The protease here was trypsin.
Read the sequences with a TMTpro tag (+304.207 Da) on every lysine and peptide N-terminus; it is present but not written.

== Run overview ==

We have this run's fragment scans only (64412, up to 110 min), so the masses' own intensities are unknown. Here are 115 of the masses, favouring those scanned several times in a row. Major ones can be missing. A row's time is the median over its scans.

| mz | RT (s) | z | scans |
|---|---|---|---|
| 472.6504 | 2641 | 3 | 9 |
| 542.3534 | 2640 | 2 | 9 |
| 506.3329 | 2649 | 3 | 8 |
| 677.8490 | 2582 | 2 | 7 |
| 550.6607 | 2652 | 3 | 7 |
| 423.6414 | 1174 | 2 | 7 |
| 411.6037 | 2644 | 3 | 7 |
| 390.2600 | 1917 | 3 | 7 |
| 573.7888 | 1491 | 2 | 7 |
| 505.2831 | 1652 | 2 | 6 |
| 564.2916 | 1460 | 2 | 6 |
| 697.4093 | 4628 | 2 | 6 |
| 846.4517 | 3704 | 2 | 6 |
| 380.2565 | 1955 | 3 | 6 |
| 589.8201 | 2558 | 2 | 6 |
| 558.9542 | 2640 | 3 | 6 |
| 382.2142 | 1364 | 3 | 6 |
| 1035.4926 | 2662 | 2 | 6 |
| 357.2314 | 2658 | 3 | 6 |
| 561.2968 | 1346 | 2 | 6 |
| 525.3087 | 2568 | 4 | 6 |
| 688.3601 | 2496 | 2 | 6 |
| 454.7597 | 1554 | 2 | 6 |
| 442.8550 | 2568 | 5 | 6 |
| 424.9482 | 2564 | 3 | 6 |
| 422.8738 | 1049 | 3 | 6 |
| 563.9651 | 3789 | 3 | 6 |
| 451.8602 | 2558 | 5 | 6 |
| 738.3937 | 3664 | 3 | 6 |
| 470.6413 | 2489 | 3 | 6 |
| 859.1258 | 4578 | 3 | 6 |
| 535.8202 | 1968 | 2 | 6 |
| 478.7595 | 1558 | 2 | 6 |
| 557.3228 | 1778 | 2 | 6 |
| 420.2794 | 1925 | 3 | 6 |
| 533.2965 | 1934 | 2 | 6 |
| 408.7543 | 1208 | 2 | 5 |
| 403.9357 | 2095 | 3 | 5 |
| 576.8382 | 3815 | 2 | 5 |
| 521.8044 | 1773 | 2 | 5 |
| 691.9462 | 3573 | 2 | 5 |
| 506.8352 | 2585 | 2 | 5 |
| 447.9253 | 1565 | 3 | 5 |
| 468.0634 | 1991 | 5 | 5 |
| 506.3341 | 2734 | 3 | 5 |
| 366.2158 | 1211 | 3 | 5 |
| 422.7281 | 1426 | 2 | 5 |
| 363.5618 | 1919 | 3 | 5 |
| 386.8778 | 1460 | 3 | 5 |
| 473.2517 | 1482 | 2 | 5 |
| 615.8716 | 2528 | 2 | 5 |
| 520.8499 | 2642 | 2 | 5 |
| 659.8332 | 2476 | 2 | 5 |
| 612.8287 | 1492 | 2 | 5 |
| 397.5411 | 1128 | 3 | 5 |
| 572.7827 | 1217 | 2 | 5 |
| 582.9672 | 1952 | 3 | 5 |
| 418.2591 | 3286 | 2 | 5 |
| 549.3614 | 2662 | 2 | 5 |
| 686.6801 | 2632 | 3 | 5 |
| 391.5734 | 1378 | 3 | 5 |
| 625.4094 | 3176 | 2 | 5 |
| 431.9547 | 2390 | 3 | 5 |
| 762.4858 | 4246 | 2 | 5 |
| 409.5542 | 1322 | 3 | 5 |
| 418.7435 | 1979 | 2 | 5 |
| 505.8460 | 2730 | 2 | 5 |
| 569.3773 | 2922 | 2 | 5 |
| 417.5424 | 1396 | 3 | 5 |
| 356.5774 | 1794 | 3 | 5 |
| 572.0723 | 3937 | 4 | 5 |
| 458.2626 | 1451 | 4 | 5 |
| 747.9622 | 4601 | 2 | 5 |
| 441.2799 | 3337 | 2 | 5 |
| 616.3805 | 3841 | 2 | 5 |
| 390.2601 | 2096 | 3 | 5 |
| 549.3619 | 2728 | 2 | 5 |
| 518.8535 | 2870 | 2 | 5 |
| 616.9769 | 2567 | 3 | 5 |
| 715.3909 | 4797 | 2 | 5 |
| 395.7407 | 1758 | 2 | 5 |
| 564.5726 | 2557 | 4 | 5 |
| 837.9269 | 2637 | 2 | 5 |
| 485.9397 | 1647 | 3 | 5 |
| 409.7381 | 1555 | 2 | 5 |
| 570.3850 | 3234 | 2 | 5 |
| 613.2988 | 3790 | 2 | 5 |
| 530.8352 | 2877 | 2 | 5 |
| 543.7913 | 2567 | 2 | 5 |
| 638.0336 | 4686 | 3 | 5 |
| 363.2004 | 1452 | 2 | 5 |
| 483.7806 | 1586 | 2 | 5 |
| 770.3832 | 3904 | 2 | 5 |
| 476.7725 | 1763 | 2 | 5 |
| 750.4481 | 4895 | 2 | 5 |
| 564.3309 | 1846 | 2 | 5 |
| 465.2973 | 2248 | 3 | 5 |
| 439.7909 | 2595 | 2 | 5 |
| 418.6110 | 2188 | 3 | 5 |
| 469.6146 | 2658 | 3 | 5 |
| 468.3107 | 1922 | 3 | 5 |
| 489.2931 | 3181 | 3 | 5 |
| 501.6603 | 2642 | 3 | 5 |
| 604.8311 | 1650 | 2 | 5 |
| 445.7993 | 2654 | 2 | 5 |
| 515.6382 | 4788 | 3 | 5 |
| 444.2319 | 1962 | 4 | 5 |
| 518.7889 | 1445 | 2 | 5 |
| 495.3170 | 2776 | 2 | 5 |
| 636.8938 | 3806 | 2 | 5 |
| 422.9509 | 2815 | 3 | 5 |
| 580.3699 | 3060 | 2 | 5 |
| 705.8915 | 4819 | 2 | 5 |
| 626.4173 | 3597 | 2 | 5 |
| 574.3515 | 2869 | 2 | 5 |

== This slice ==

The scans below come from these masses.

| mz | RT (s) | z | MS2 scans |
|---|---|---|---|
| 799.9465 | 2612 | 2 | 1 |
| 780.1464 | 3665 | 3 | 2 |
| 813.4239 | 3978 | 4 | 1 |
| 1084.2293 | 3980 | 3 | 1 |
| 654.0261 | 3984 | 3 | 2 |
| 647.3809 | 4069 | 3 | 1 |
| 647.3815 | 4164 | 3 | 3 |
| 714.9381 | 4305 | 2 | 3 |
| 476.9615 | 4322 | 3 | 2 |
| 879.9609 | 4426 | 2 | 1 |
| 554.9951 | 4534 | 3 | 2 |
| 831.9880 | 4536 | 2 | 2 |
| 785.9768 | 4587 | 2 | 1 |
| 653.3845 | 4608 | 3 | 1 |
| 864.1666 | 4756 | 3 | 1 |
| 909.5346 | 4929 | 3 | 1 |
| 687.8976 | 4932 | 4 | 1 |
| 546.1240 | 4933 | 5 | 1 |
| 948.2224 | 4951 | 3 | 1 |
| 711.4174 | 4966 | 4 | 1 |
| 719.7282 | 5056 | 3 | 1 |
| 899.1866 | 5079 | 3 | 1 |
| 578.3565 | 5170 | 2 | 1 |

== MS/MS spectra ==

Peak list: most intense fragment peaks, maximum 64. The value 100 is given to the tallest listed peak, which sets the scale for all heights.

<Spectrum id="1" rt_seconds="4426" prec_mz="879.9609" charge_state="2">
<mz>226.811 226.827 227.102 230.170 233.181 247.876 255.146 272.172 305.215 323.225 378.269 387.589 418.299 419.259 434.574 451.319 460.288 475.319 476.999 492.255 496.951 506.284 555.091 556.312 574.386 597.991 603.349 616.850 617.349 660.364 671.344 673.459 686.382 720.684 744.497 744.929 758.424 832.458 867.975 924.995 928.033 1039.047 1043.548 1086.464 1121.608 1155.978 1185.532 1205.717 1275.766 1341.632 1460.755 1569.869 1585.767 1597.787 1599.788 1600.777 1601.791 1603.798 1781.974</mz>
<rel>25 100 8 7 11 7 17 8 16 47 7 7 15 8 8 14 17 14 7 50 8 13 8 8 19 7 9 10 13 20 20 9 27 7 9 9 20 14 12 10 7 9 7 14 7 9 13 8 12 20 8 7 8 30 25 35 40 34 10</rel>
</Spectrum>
Peptide call: LGVVAMGYGDGYPR
Probability correct: 0.99
Marked peaks: 255.146 [y2-NH3]; 272.172 [y2]; 305.215 [intact tag]; 418.299 [b1]; 475.319 [b2]; 492.255 [y4]; 574.386 [b3]; 673.459 [b4]; 744.497 [b5]; 1086.464 [y10]; 1185.532 [y11]; 1341.632 [y13]

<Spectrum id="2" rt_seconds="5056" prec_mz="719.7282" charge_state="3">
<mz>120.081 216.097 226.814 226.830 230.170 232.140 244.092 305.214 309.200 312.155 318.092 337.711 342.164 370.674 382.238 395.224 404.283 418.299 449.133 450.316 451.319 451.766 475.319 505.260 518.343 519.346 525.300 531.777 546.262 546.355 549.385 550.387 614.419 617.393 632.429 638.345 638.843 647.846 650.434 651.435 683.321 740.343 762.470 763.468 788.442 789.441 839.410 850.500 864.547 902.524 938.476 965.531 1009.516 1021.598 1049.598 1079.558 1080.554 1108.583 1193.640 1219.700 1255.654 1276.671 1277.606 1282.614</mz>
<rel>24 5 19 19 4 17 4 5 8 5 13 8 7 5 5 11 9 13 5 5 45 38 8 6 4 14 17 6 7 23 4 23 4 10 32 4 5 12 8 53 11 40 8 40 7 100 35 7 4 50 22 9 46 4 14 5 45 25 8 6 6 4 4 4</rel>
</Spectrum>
Peptide call: VAAAGDLFVAVVGHQADGR
Probability correct: 0.99
Marked peaks: 120.081 [immonium F]; 232.140 [y2]; 244.092 [internal-AGD]; 305.214 [intact tag]; 342.164 [y6^2]; 370.674 [y7^2]; 404.283 [b1]; 475.319 [b2]; 505.260 [y10^2]; 546.262 [y5]; 546.355 [b3]; 617.393 [b4]; 683.321 [y6]; 740.343 [y7]; 789.441 [b6]; 839.410 [y8]; 902.524 [b7]; 938.476 [y9]; 1009.516 [y10]; 1021.598 [a8]; 1049.598 [b8]; 1108.583 [y11]; 1219.700 [b10]; 1255.654 [y12]
Apparently also in the isolation window: LTLMSDDLTNVTVK/3 at m/z 720.08, with 451.319 [y1]; 519.346 [b2]; 550.387 [y2]; 632.429 [b3]; 651.435 [y3]; 763.468 [b4]; 850.500 [b5]; 864.547 [y5]; 965.531 [b6]; 1080.554 [b7]; 1193.640 [b8]

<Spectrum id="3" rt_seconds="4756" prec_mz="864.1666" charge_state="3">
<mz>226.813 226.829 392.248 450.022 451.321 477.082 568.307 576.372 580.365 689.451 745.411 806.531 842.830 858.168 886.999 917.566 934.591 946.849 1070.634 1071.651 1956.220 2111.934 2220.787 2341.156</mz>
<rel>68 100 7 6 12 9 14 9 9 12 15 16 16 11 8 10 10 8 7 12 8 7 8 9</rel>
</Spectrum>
Peptide call: SIALQGNM(ox)ATVIHQLIEK
Probability correct: 0.90
Marked peaks: 392.248 [b1]; 451.321 [y1]; 576.372 [b3]; 580.365 [y2]; 689.451 [b4]; 806.531 [y4]; 858.168 [p-H2O^3]; 917.566 [y5-NH3]; 934.591 [y5]; 1071.651 [y6]

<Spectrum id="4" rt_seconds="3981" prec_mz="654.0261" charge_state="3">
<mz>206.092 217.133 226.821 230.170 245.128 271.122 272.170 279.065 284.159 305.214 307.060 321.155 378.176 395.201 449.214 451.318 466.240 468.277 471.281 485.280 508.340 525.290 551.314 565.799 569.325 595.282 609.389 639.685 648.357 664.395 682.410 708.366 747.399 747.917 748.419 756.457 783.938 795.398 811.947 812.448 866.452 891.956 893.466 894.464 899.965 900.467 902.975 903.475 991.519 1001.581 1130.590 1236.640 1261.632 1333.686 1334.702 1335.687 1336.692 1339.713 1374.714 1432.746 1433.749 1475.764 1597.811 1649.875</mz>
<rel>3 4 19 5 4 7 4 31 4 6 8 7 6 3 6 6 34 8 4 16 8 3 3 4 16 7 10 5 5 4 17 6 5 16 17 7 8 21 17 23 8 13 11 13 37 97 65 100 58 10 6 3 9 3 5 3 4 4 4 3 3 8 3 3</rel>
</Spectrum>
Peptide call: YTIMRPVSIEAGYR
Probability correct: 0.99
Marked peaks: 284.159 [internal-PVS]; 305.214 [intact tag]; 321.155 [y2-NH3]; 378.176 [y3-NH3]; 395.201 [y3]; 449.214 [y4-NH3]; 466.240 [y4]; 468.277 [b1]; 485.280 [b5^2]; 525.290 [b6-NH3^2]; 551.314 [b2-H2O]; 565.799 [y10-NH3^2]; 569.325 [b2]; 595.282 [y5]; 664.395 [b3-H2O]; 682.410 [b3]; 708.366 [y6]; 747.917 [b10^2]; 748.419 [b10^2 M+1]; 795.398 [y7]; 811.947 [b12^2]; 812.448 [b12^2 M+1]; 894.464 [y8]; 991.519 [y9]; 1130.590 [y10-NH3]; 1261.632 [y11-NH3]; 1374.714 [y12-NH3]; 1475.764 [y13-NH3]

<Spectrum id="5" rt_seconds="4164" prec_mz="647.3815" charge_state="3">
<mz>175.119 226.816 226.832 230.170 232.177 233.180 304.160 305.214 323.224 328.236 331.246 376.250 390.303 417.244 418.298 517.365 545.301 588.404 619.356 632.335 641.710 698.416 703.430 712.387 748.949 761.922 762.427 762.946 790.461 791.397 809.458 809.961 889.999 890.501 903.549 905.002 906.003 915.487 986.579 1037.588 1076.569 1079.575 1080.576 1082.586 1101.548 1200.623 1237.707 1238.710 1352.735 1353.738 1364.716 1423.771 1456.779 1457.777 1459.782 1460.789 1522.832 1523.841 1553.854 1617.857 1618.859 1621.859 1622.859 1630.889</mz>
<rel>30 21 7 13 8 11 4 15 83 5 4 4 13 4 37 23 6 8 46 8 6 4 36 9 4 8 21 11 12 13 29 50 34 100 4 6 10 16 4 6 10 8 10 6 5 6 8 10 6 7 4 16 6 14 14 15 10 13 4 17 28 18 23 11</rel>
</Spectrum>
Peptide call: VLAN(deam)PNVASREPLVR
Probability correct: 0.20
Lower-ranked matches: LVAN(deam)PNVASREPLVR - 0.10; something unlisted - 0.70
These differ by one swap of neighbours.
Marked peaks for the first candidate: 175.119 [y1]; 305.214 [intact tag]; 517.365 [b2]; 588.404 [b3]; 619.356 [y11^2]; 641.710 [p-NH3^3]; 703.430 [b4]; 712.387 [y13^2]; 1237.707 [y11]; 1238.710 [y11 M+1]; 1352.735 [y12]; 1353.738 [y12 M+1]; 1423.771 [y13]; 1456.779 [b11]; 1553.854 [b12]

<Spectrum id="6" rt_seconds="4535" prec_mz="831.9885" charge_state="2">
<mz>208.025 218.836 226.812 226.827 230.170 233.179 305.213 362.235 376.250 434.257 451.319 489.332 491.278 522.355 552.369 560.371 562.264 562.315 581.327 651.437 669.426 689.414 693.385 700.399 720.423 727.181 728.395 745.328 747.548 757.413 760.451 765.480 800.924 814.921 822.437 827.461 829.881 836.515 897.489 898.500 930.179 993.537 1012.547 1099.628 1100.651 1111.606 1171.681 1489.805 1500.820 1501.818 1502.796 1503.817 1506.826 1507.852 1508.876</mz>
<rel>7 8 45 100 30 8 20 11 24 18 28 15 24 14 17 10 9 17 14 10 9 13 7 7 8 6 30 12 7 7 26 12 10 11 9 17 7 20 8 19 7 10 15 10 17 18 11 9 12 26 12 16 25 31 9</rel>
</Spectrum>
Peptide call: EFFVANVTK
Probability correct: 0.99
Marked peaks: 305.213 [intact tag]; 434.257 [b1]; 451.319 [y1]; 552.369 [y2]; 581.327 [b2]; 651.437 [y3]; 700.399 [a3]; 728.395 [b3]; 765.480 [y4]; 827.461 [b4]; 836.515 [y5]; 898.500 [b5]; 1012.547 [b6]; 1111.606 [b7]

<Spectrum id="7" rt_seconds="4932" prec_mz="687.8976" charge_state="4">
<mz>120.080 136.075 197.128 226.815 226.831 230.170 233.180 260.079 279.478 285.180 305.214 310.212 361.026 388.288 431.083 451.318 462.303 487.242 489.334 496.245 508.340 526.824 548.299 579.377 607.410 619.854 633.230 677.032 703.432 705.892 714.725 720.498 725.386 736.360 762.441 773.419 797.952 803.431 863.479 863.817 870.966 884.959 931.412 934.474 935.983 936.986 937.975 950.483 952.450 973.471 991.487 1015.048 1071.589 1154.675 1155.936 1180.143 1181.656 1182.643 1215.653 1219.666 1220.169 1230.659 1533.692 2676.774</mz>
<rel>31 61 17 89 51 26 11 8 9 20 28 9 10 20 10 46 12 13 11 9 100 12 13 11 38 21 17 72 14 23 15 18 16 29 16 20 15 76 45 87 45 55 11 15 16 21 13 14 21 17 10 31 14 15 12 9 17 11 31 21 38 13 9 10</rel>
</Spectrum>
Peptide call: WKEGEATLAPSLDLVGK, carrying a sodium ion in place of a proton (+21.982 Da) at an undetermined site
Probability correct: 0.90
Marked peaks: 305.214 [intact tag]; 451.318 [y1]; 462.303 [b2^2]; 508.340 [y2]; 526.824 [b3^2]; 607.410 [y3]; 619.854 [b5^2]; 705.892 [b7^2]; 720.498 [y4]; 762.441 [b8^2]; 797.952 [b9^2]; 1015.048 [b13^2]; 1071.589 [b14^2]; 1154.675 [y8]

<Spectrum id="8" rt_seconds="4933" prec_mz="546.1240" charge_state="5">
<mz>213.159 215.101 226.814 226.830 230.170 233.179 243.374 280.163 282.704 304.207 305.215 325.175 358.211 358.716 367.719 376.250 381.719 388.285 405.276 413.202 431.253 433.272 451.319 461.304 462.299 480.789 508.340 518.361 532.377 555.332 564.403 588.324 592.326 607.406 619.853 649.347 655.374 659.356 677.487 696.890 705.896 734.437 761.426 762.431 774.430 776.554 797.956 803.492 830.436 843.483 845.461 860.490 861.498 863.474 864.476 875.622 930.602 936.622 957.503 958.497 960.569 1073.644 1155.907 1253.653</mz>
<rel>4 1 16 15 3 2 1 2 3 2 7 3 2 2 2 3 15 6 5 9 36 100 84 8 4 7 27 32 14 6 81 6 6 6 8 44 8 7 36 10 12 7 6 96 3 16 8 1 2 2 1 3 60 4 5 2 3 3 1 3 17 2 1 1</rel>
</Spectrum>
Relative to scan 7, the neutral mass is about 21.98 Da lighter. Shared peaks include that scan's b2^2, b5^2, b7^2, b8^2, b9^2, y1, y2 and y3.
Peptide call: WKEGEATLAPSLDLVGK
Probability correct: 0.99
Marked peaks: 304.207 [y3^2]; 305.215 [intact tag]; 413.202 [internal-PSLD]; 451.319 [y1]; 462.299 [b2^2]; 508.340 [y2]; 555.332 [b4^2]; 607.406 [y3]; 619.853 [b5^2]; 655.374 [b6^2]; 696.890 [b7-H2O^2]; 705.896 [b7^2]; 762.431 [b8^2]; 797.956 [b9^2]

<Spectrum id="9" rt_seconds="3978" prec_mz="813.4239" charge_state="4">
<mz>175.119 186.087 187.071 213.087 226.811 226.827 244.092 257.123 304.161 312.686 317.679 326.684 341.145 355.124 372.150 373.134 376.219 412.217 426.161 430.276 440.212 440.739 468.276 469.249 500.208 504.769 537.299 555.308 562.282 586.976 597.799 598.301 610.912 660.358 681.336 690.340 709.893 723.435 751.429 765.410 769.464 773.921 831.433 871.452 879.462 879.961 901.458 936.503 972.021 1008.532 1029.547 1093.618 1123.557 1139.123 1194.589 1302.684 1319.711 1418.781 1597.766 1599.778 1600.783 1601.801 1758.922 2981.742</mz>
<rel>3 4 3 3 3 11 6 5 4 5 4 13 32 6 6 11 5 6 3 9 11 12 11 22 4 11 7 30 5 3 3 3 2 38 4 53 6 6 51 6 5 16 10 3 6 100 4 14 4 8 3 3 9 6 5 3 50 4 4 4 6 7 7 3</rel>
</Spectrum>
Peptide call: YSPVEGADANALPDQVPEEVKEER
Probability correct: 0.99
Marked peaks: 175.119 [y1]; 186.087 [internal-AN]; 187.071 [internal-EG]; 213.087 [internal-PD]; 244.092 [internal-DQ]; 257.123 [internal-ANA]; 304.161 [y2]; 341.145 [internal-PDQ]; 372.150 [internal-ADAN]; 373.134 [internal-EGAD]; 440.212 [internal-PDQV]; 468.276 [b1]; 537.299 [b2-H2O]; 555.308 [b2]; 586.976 [y12^3]; 660.358 [y8^2]; 709.893 [y9^2]; 723.435 [a4]; 751.429 [b4]; 765.410 [y10-NH3^2]; 773.921 [y10^2]; 831.433 [y11^2]; 871.452 [y12-NH3^2]; 879.961 [y12^2]; 936.503 [y13^2]; 972.021 [y14^2]; 1008.532 [b7]; 1093.618 [y6]; 1123.557 [b8]; 1194.589 [b9]; 1302.684 [y8-NH3]; 1319.711 [y8]; 1418.781 [y9]; 1758.922 [y12]

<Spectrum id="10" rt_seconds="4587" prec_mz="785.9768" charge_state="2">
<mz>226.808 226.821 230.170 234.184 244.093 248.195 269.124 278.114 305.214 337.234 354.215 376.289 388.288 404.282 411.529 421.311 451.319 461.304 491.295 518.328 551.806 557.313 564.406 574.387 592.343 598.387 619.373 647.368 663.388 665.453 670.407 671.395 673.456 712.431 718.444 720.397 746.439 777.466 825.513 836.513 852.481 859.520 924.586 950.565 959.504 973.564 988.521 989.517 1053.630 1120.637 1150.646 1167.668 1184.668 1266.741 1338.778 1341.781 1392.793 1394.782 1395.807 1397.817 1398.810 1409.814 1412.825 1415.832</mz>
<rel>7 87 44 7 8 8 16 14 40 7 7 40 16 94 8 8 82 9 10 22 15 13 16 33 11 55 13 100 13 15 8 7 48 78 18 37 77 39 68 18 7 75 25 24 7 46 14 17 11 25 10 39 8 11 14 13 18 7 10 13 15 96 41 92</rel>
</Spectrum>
Peptide call: VNEVLNFK
Probability correct: 0.99
Marked peaks: 244.093 [internal-NE]; 305.214 [intact tag]; 376.289 [a1]; 404.282 [b1]; 451.319 [y1]; 518.328 [b2]; 598.387 [y2]; 619.373 [a3]; 647.368 [b3]; 712.431 [y3]; 718.444 [a4]; 746.439 [b4]; 777.466 [p-NH3^2]; 825.513 [y4]; 859.520 [b5]; 924.586 [y5]; 973.564 [b6]; 1053.630 [y6]; 1120.637 [b7]; 1150.646 [y7-NH3]; 1167.668 [y7]

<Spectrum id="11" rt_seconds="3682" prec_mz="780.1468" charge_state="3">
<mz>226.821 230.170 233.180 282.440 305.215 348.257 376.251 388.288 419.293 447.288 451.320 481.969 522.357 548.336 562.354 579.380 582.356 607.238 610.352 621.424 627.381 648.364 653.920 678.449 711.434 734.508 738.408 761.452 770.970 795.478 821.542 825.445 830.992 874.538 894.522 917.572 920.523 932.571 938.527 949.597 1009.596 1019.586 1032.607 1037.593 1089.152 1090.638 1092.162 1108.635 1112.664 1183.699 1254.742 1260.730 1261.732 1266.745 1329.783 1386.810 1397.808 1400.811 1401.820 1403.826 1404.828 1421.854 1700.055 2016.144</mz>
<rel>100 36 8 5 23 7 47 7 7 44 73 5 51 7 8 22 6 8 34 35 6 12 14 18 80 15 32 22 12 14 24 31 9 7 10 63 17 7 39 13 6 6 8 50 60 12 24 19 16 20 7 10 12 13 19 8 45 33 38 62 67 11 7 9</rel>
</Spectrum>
Peptide call: GAGSAILKDPAAVQK
Probability correct: 0.98
Marked peaks: 305.215 [intact tag]; 451.320 [y1]; 562.354 [y2-NH3]; 579.380 [y2]; 648.364 [b5]; 653.920 [b8^2]; 678.449 [y3]; 711.434 [b9^2]; 761.452 [b6]; 795.478 [b11^2]; 830.992 [b12^2]; 874.538 [b7]; 917.572 [y6]; 1032.607 [y7]; 1404.828 [b9-NH3]; 1421.854 [b9]

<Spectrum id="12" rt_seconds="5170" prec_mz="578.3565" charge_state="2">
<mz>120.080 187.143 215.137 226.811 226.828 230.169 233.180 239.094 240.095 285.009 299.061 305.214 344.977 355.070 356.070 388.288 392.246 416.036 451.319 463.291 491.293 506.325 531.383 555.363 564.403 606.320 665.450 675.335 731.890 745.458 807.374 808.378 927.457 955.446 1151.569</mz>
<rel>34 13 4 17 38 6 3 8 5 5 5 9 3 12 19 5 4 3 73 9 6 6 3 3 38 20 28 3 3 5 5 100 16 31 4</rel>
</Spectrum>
Peptide call: unassigned

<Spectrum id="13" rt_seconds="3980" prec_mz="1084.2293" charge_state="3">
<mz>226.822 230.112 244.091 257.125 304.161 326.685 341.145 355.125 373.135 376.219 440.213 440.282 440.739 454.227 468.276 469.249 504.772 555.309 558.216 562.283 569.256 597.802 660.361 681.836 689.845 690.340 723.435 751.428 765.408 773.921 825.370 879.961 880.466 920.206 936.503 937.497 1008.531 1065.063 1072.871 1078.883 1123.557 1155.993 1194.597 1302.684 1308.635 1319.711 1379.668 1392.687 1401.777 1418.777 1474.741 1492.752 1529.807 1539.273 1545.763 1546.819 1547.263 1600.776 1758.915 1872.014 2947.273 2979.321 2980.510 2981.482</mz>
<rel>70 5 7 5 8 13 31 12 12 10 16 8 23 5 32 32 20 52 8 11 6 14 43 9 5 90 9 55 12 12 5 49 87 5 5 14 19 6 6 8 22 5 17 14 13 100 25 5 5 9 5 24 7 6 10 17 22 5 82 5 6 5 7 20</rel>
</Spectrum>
The same neutral mass as scan 9, in a different charge state and at about the same time. The peaks in common include scan 9's y2, y8, y8^2, y9, y10^2, y12, y12^2 and y13^2.
Peptide call: YSPVEGADANALPDQVPEEVKEER
Probability correct: 0.99
Marked peaks: 244.091 [internal-DQ]; 257.125 [internal-ANA]; 304.161 [y2]; 341.145 [internal-PDQ]; 373.135 [internal-EGAD]; 440.213 [internal-PDQV]; 440.282 [a1]; 454.227 [internal-LPDQ]; 468.276 [b1]; 555.309 [b2]; 569.256 [internal-PVEGAD]; 660.361 [y8^2]; 723.435 [a4]; 751.428 [b4]; 765.408 [y10-NH3^2]; 773.921 [y10^2]; 879.961 [y12^2]; 880.466 [b5]; 936.503 [y13^2]; 937.497 [b6]; 1008.531 [b7]; 1123.557 [b8]; 1194.597 [b9]; 1302.684 [y8-NH3]; 1308.635 [b10]; 1319.711 [y8]; 1379.668 [b11]; 1418.777 [y9]; 1474.741 [b12-H2O]; 1492.752 [b12]; 1529.807 [y10-NH3]; 1758.915 [y12]; 1872.014 [y13]

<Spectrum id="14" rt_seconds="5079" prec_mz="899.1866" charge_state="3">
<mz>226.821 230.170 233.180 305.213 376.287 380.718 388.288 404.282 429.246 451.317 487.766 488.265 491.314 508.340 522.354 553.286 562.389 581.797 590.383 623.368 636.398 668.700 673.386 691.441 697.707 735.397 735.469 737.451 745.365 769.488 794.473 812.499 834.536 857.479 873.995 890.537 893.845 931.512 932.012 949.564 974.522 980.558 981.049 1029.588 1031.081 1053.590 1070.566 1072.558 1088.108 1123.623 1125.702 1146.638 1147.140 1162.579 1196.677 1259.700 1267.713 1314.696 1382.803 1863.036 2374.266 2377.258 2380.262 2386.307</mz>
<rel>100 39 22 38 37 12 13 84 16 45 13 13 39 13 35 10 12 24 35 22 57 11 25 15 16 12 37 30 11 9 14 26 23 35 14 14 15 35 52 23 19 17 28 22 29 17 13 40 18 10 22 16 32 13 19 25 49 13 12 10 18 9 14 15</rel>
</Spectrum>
Peptide call: VSVFGYDLEKDVVNAK
Probability correct: 0.99
Marked peaks: 305.213 [intact tag]; 376.287 [a1]; 404.282 [b1]; 451.317 [y1]; 491.314 [b2]; 522.354 [y2]; 562.389 [a3]; 590.383 [b3]; 636.398 [y3]; 691.441 [y7^2]; 735.469 [y4]; 737.451 [b4]; 794.473 [b5]; 812.499 [y9^2]; 834.536 [y5]; 873.995 [b10^2]; 931.512 [b11^2]; 932.012 [b11^2 M+1]; 949.564 [y6]; 981.049 [b12^2]; 1053.590 [y13^2]; 1072.558 [b7]; 1146.638 [y15^2]; 1147.140 [y15^2 M+1]; 1314.696 [b9]

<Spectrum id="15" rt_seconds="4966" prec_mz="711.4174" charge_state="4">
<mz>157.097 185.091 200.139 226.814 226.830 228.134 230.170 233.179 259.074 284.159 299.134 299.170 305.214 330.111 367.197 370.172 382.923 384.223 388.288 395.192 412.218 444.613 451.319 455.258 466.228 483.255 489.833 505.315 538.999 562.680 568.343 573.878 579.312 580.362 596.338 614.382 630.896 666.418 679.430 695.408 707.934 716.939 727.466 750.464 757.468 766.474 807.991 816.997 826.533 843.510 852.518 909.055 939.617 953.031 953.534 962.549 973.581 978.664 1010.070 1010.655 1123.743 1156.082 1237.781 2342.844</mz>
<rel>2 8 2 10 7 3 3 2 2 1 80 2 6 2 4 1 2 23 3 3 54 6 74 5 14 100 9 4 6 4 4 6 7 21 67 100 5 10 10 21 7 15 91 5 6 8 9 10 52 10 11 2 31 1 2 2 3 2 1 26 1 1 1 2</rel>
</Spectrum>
Peptide call: LKQPANATVTAIEM(ox)AVEK
Probability correct: 0.99
Marked peaks: 305.214 [intact tag]; 451.319 [y1]; 489.833 [b3^2]; 573.878 [b5^2]; 580.362 [y2]; 630.896 [b6^2]; 666.418 [b7^2]; 679.430 [y3]; 707.934 [b8-H2O^2]; 716.939 [b8^2]; 750.464 [y4]; 757.468 [b9-H2O^2]; 766.474 [b9^2]; 807.991 [b10-H2O^2]; 816.997 [b10^2]; 843.510 [b11-H2O^2]; 852.518 [b11^2]; 909.055 [b12^2]; 962.549 [y6-CH4SO]; 973.581 [b13^2]; 978.664 [b3]

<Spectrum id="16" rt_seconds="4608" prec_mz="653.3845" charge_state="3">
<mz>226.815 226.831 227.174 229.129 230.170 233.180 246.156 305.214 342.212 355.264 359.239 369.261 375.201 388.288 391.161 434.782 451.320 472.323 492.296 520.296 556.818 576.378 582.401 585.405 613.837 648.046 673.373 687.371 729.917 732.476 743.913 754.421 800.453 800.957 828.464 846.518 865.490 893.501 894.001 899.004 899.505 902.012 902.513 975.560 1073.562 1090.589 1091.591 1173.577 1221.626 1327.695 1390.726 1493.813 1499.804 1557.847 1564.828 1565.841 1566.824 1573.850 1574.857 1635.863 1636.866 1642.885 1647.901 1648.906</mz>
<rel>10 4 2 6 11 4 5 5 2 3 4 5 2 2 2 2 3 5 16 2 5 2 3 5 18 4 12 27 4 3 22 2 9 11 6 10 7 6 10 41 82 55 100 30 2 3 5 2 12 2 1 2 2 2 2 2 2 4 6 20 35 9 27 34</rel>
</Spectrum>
Peptide call: KMDENFLLIAR
Probability correct: 0.99
Marked peaks: 229.129 [y2-NH3]; 246.156 [y2]; 305.214 [intact tag]; 342.212 [y3-NH3]; 359.239 [y3]; 369.261 [b1^2]; 375.201 [internal-NFL]; 391.161 [internal-ENF]; 434.782 [b2^2]; 472.323 [y4]; 492.296 [b3^2]; 556.818 [b4^2]; 585.405 [y5]; 613.837 [b5^2]; 687.371 [b6^2]; 732.476 [y6]; 743.913 [b7^2]; 800.453 [b8^2]; 800.957 [b8^2 M+1]; 846.518 [y7]; 975.560 [y8]; 1073.562 [y9-NH3]; 1090.589 [y9]; 1221.626 [y10]

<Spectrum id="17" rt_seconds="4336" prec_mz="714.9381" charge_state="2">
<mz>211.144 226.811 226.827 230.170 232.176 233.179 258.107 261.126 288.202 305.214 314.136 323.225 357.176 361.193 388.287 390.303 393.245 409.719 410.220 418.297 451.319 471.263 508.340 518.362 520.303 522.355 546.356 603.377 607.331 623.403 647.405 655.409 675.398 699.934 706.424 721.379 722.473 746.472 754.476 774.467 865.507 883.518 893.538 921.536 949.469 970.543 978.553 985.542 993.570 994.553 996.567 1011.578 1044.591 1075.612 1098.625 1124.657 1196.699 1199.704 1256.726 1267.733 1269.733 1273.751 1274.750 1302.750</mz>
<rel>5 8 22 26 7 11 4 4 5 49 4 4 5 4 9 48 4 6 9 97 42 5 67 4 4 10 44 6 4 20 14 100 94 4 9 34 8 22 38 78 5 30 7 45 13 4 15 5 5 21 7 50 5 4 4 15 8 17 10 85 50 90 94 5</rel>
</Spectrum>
Peptide call: IQEVFGK
Probability correct: 0.99
Marked peaks: 258.107 [internal-QE]; 305.214 [intact tag]; 357.176 [internal-QEV]; 390.303 [a1]; 418.297 [b1]; 451.319 [y1]; 508.340 [y2]; 518.362 [a2]; 546.356 [b2]; 647.405 [a3]; 655.409 [y3]; 675.398 [b3]; 706.424 [p-NH3^2]; 746.472 [a4]; 754.476 [y4]; 774.467 [b4]; 865.507 [y5-H2O]; 883.518 [y5]; 893.538 [a5]; 921.536 [b5]; 978.553 [b6]; 993.570 [y6-H2O]; 994.553 [y6-NH3]; 1011.578 [y6]
Apparently also in the isolation window: SQSNPMPIIM(ox)VTAK/3 at m/z 714.40, with 520.303 [b2]; 522.355 [y2]; 623.403 [y3]; 721.379 [b4]; 722.473 [y4]; 949.469 [b6]

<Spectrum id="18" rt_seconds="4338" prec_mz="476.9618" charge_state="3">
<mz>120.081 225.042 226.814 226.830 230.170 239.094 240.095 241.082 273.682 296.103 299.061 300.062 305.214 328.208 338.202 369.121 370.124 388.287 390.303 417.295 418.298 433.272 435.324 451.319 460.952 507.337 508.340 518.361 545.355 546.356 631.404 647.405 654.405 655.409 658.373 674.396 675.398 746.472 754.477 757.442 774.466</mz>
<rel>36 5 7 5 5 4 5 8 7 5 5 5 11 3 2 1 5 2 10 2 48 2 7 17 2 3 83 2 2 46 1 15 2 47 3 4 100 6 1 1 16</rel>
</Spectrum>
The same neutral mass as scan 17, at another charge and at about the same time. Shared peaks include scan 17's b1, b2, b3, b4, y1, y2, y3 and y4.
Peptide call: IQEVFGK
Probability correct: 0.99
Marked peaks: 120.081 [immonium F]; 305.214 [intact tag]; 328.208 [y3^2]; 390.303 [a1]; 418.298 [b1]; 451.319 [y1]; 508.340 [y2]; 518.361 [a2]; 546.356 [b2]; 647.405 [a3]; 655.409 [y3]; 658.373 [b3-NH3]; 675.398 [b3]; 746.472 [a4]; 754.477 [y4]; 757.442 [b4-NH3]; 774.466 [b4]

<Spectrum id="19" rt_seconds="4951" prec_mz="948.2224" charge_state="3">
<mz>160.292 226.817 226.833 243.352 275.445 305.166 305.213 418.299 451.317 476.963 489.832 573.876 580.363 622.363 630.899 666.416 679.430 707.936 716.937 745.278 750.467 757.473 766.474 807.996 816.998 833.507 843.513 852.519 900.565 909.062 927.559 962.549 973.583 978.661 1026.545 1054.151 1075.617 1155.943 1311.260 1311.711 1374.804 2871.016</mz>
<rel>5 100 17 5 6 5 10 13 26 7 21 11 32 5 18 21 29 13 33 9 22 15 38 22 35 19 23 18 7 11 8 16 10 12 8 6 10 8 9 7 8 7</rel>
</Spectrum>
The same neutral mass as scan 15, at another charge and at about the same time. Shared peaks include that scan's b10^2, b11^2, b12^2, b13^2, y1, y2, y3 and y4.
Peptide call: LKQPANATVTAIEM(ox)AVEK
Probability correct: 0.99
Marked peaks: 305.213 [intact tag]; 418.299 [b1]; 451.317 [y1]; 489.832 [b3^2]; 573.876 [b5^2]; 580.363 [y2]; 630.899 [b6^2]; 666.416 [b7^2]; 679.430 [y3]; 707.936 [b8-H2O^2]; 716.937 [b8^2]; 750.467 [y4]; 757.473 [b9-H2O^2]; 766.474 [b9^2]; 807.996 [b10-H2O^2]; 816.998 [b10^2]; 833.507 [y5-CH4SO]; 843.513 [b11-H2O^2]; 852.519 [b11^2]; 909.062 [b12^2]; 962.549 [y6-CH4SO]; 973.583 [b13^2]; 978.661 [b3]; 1026.545 [y6]; 1311.711 [y9]

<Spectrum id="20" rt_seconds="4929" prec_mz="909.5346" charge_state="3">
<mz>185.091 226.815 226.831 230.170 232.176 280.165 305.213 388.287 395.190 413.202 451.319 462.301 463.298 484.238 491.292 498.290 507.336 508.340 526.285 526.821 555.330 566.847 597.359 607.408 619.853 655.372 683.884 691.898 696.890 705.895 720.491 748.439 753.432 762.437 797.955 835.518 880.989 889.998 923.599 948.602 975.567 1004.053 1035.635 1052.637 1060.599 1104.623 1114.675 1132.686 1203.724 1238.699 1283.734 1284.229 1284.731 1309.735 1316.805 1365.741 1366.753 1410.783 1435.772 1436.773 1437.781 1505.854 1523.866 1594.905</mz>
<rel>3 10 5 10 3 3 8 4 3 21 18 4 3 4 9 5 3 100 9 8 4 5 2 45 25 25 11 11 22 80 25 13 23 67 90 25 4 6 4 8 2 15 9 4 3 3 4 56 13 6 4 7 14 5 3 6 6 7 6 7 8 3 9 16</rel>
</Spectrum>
The same neutral mass as scan 8, in a different charge state and at about the same time. Shared peaks include scan 8's b5^2, b6^2, b7^2, b8^2, b9^2, y1, y2 and y3.
Peptide call: WKEGEATLAPSLDLVGK
Probability correct: 0.99
Marked peaks: 185.091 [internal-PS]; 305.213 [intact tag]; 413.202 [internal-PSLD]; 451.319 [y1]; 462.301 [b2^2]; 463.298 [a1]; 491.292 [b1]; 508.340 [y2]; 526.285 [internal-PSLDL]; 526.821 [b3^2]; 555.330 [b4^2]; 566.847 [y8^2]; 607.408 [y3]; 619.853 [b5^2]; 655.372 [b6^2]; 696.890 [b7-H2O^2]; 705.895 [b7^2]; 720.491 [y4]; 753.432 [b8-H2O^2]; 762.437 [b8^2]; 797.955 [b9^2]; 835.518 [y5]; 880.989 [b11-H2O^2]; 889.998 [b11^2]; 923.599 [b2]; 948.602 [y6]; 1004.053 [b13^2]; 1035.635 [y7]; 1052.637 [b3]; 1060.599 [b14^2]; 1114.675 [y8-H2O]; 1132.686 [y8]; 1203.724 [y9]; 1238.699 [b5]; 1309.735 [b6]; 1316.805 [y10]; 1410.783 [b7]; 1505.854 [b8-H2O]; 1523.866 [b8]; 1594.905 [b9]

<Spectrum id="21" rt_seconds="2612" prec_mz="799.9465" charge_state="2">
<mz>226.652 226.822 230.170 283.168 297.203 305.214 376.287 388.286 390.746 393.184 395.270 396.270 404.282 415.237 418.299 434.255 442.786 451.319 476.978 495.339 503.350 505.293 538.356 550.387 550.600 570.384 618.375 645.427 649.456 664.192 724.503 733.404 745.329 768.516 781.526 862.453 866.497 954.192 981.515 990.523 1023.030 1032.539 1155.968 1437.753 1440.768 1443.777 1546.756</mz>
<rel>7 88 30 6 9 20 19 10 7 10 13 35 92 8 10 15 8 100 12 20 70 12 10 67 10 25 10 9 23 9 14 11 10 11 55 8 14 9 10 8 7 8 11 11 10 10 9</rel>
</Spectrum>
Peptide call: EALN(deam)EQASK
Probability correct: 0.99
Marked peaks: 305.214 [intact tag]; 434.255 [b1]; 451.319 [y1]; 505.293 [b2]; 538.356 [y2]; 618.375 [b3]; 733.404 [b4]; 862.453 [b5]; 866.497 [y5]; 981.515 [y6]; 990.523 [b6]

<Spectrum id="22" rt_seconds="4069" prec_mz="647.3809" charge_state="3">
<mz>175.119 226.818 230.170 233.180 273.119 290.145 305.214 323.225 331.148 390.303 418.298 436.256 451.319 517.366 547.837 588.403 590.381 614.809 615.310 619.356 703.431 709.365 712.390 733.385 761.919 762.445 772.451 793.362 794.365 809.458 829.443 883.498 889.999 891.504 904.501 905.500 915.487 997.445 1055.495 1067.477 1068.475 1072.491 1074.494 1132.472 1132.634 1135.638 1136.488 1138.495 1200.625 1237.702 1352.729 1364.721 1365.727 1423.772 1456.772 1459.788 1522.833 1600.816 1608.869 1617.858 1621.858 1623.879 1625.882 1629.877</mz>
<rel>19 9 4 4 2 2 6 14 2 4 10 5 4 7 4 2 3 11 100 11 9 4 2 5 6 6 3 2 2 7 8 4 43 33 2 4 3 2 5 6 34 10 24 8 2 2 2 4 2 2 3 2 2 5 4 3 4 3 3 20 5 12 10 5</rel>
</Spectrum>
Peptide call: unknown

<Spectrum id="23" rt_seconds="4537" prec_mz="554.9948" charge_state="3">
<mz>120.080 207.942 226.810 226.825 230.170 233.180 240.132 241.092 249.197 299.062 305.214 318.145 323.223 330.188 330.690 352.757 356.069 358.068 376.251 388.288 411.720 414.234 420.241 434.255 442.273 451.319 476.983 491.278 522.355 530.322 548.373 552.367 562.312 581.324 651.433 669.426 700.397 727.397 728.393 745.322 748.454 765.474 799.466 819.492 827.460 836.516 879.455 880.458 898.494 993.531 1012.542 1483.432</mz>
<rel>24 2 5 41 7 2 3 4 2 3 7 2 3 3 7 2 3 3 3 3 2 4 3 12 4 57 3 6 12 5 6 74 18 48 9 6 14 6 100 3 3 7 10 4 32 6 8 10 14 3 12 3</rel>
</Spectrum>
The same neutral mass as scan 6, in a different charge state and at about the same time. The peaks in common include scan 6's b4, b5, b6, y1, y2, y3, y4 and y5.
Peptide call: EFFVANVTK
Probability correct: 0.99
Marked peaks: 120.080 [immonium F]; 305.214 [intact tag]; 434.255 [b1]; 451.319 [y1]; 552.367 [y2]; 581.324 [b2]; 651.433 [y3]; 700.397 [a3]; 728.393 [b3]; 748.454 [y4-NH3]; 765.474 [y4]; 799.466 [a4]; 819.492 [y5-NH3]; 827.460 [b4]; 836.516 [y5]; 898.494 [b5]; 1012.542 [b6]

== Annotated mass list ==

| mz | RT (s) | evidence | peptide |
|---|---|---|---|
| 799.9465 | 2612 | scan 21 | EALN(deam)EQASK |
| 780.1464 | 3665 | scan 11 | GAGSAILKDPAAVQK |
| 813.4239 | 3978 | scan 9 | YSPVEGADANALPDQVPEEVKEER |
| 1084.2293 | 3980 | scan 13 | YSPVEGADANALPDQVPEEVKEER |
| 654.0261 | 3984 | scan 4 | YTIMRPVSIEAGYR |
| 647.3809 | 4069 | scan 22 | unassigned |
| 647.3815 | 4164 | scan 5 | VLAN(deam)PNVASREPLVR (only a guess) |
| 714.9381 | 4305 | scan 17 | IQEVFGK |
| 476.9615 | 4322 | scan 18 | IQEVFGK |
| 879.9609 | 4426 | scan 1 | LGVVAMGYGDGYPR |
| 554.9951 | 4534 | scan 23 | EFFVANVTK |
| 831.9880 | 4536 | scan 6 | EFFVANVTK |
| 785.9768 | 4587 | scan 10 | VNEVLNFK |
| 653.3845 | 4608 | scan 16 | KMDENFLLIAR |
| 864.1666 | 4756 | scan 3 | SIALQGNM(ox)ATVIHQLIEK |
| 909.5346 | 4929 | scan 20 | WKEGEATLAPSLDLVGK |
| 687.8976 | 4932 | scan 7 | WKEGEATLAPSLDLVGK plus a sodium ion in place of a proton (+21.982 Da), site not determined |
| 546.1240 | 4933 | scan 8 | WKEGEATLAPSLDLVGK |
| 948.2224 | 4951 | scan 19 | LKQPANATVTAIEM(ox)AVEK |
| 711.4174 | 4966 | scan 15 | LKQPANATVTAIEM(ox)AVEK |
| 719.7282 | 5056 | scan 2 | VAAAGDLFVAVVGHQADGR |
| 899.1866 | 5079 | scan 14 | VSVFGYDLEKDVVNAK |
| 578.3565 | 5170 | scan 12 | unassigned |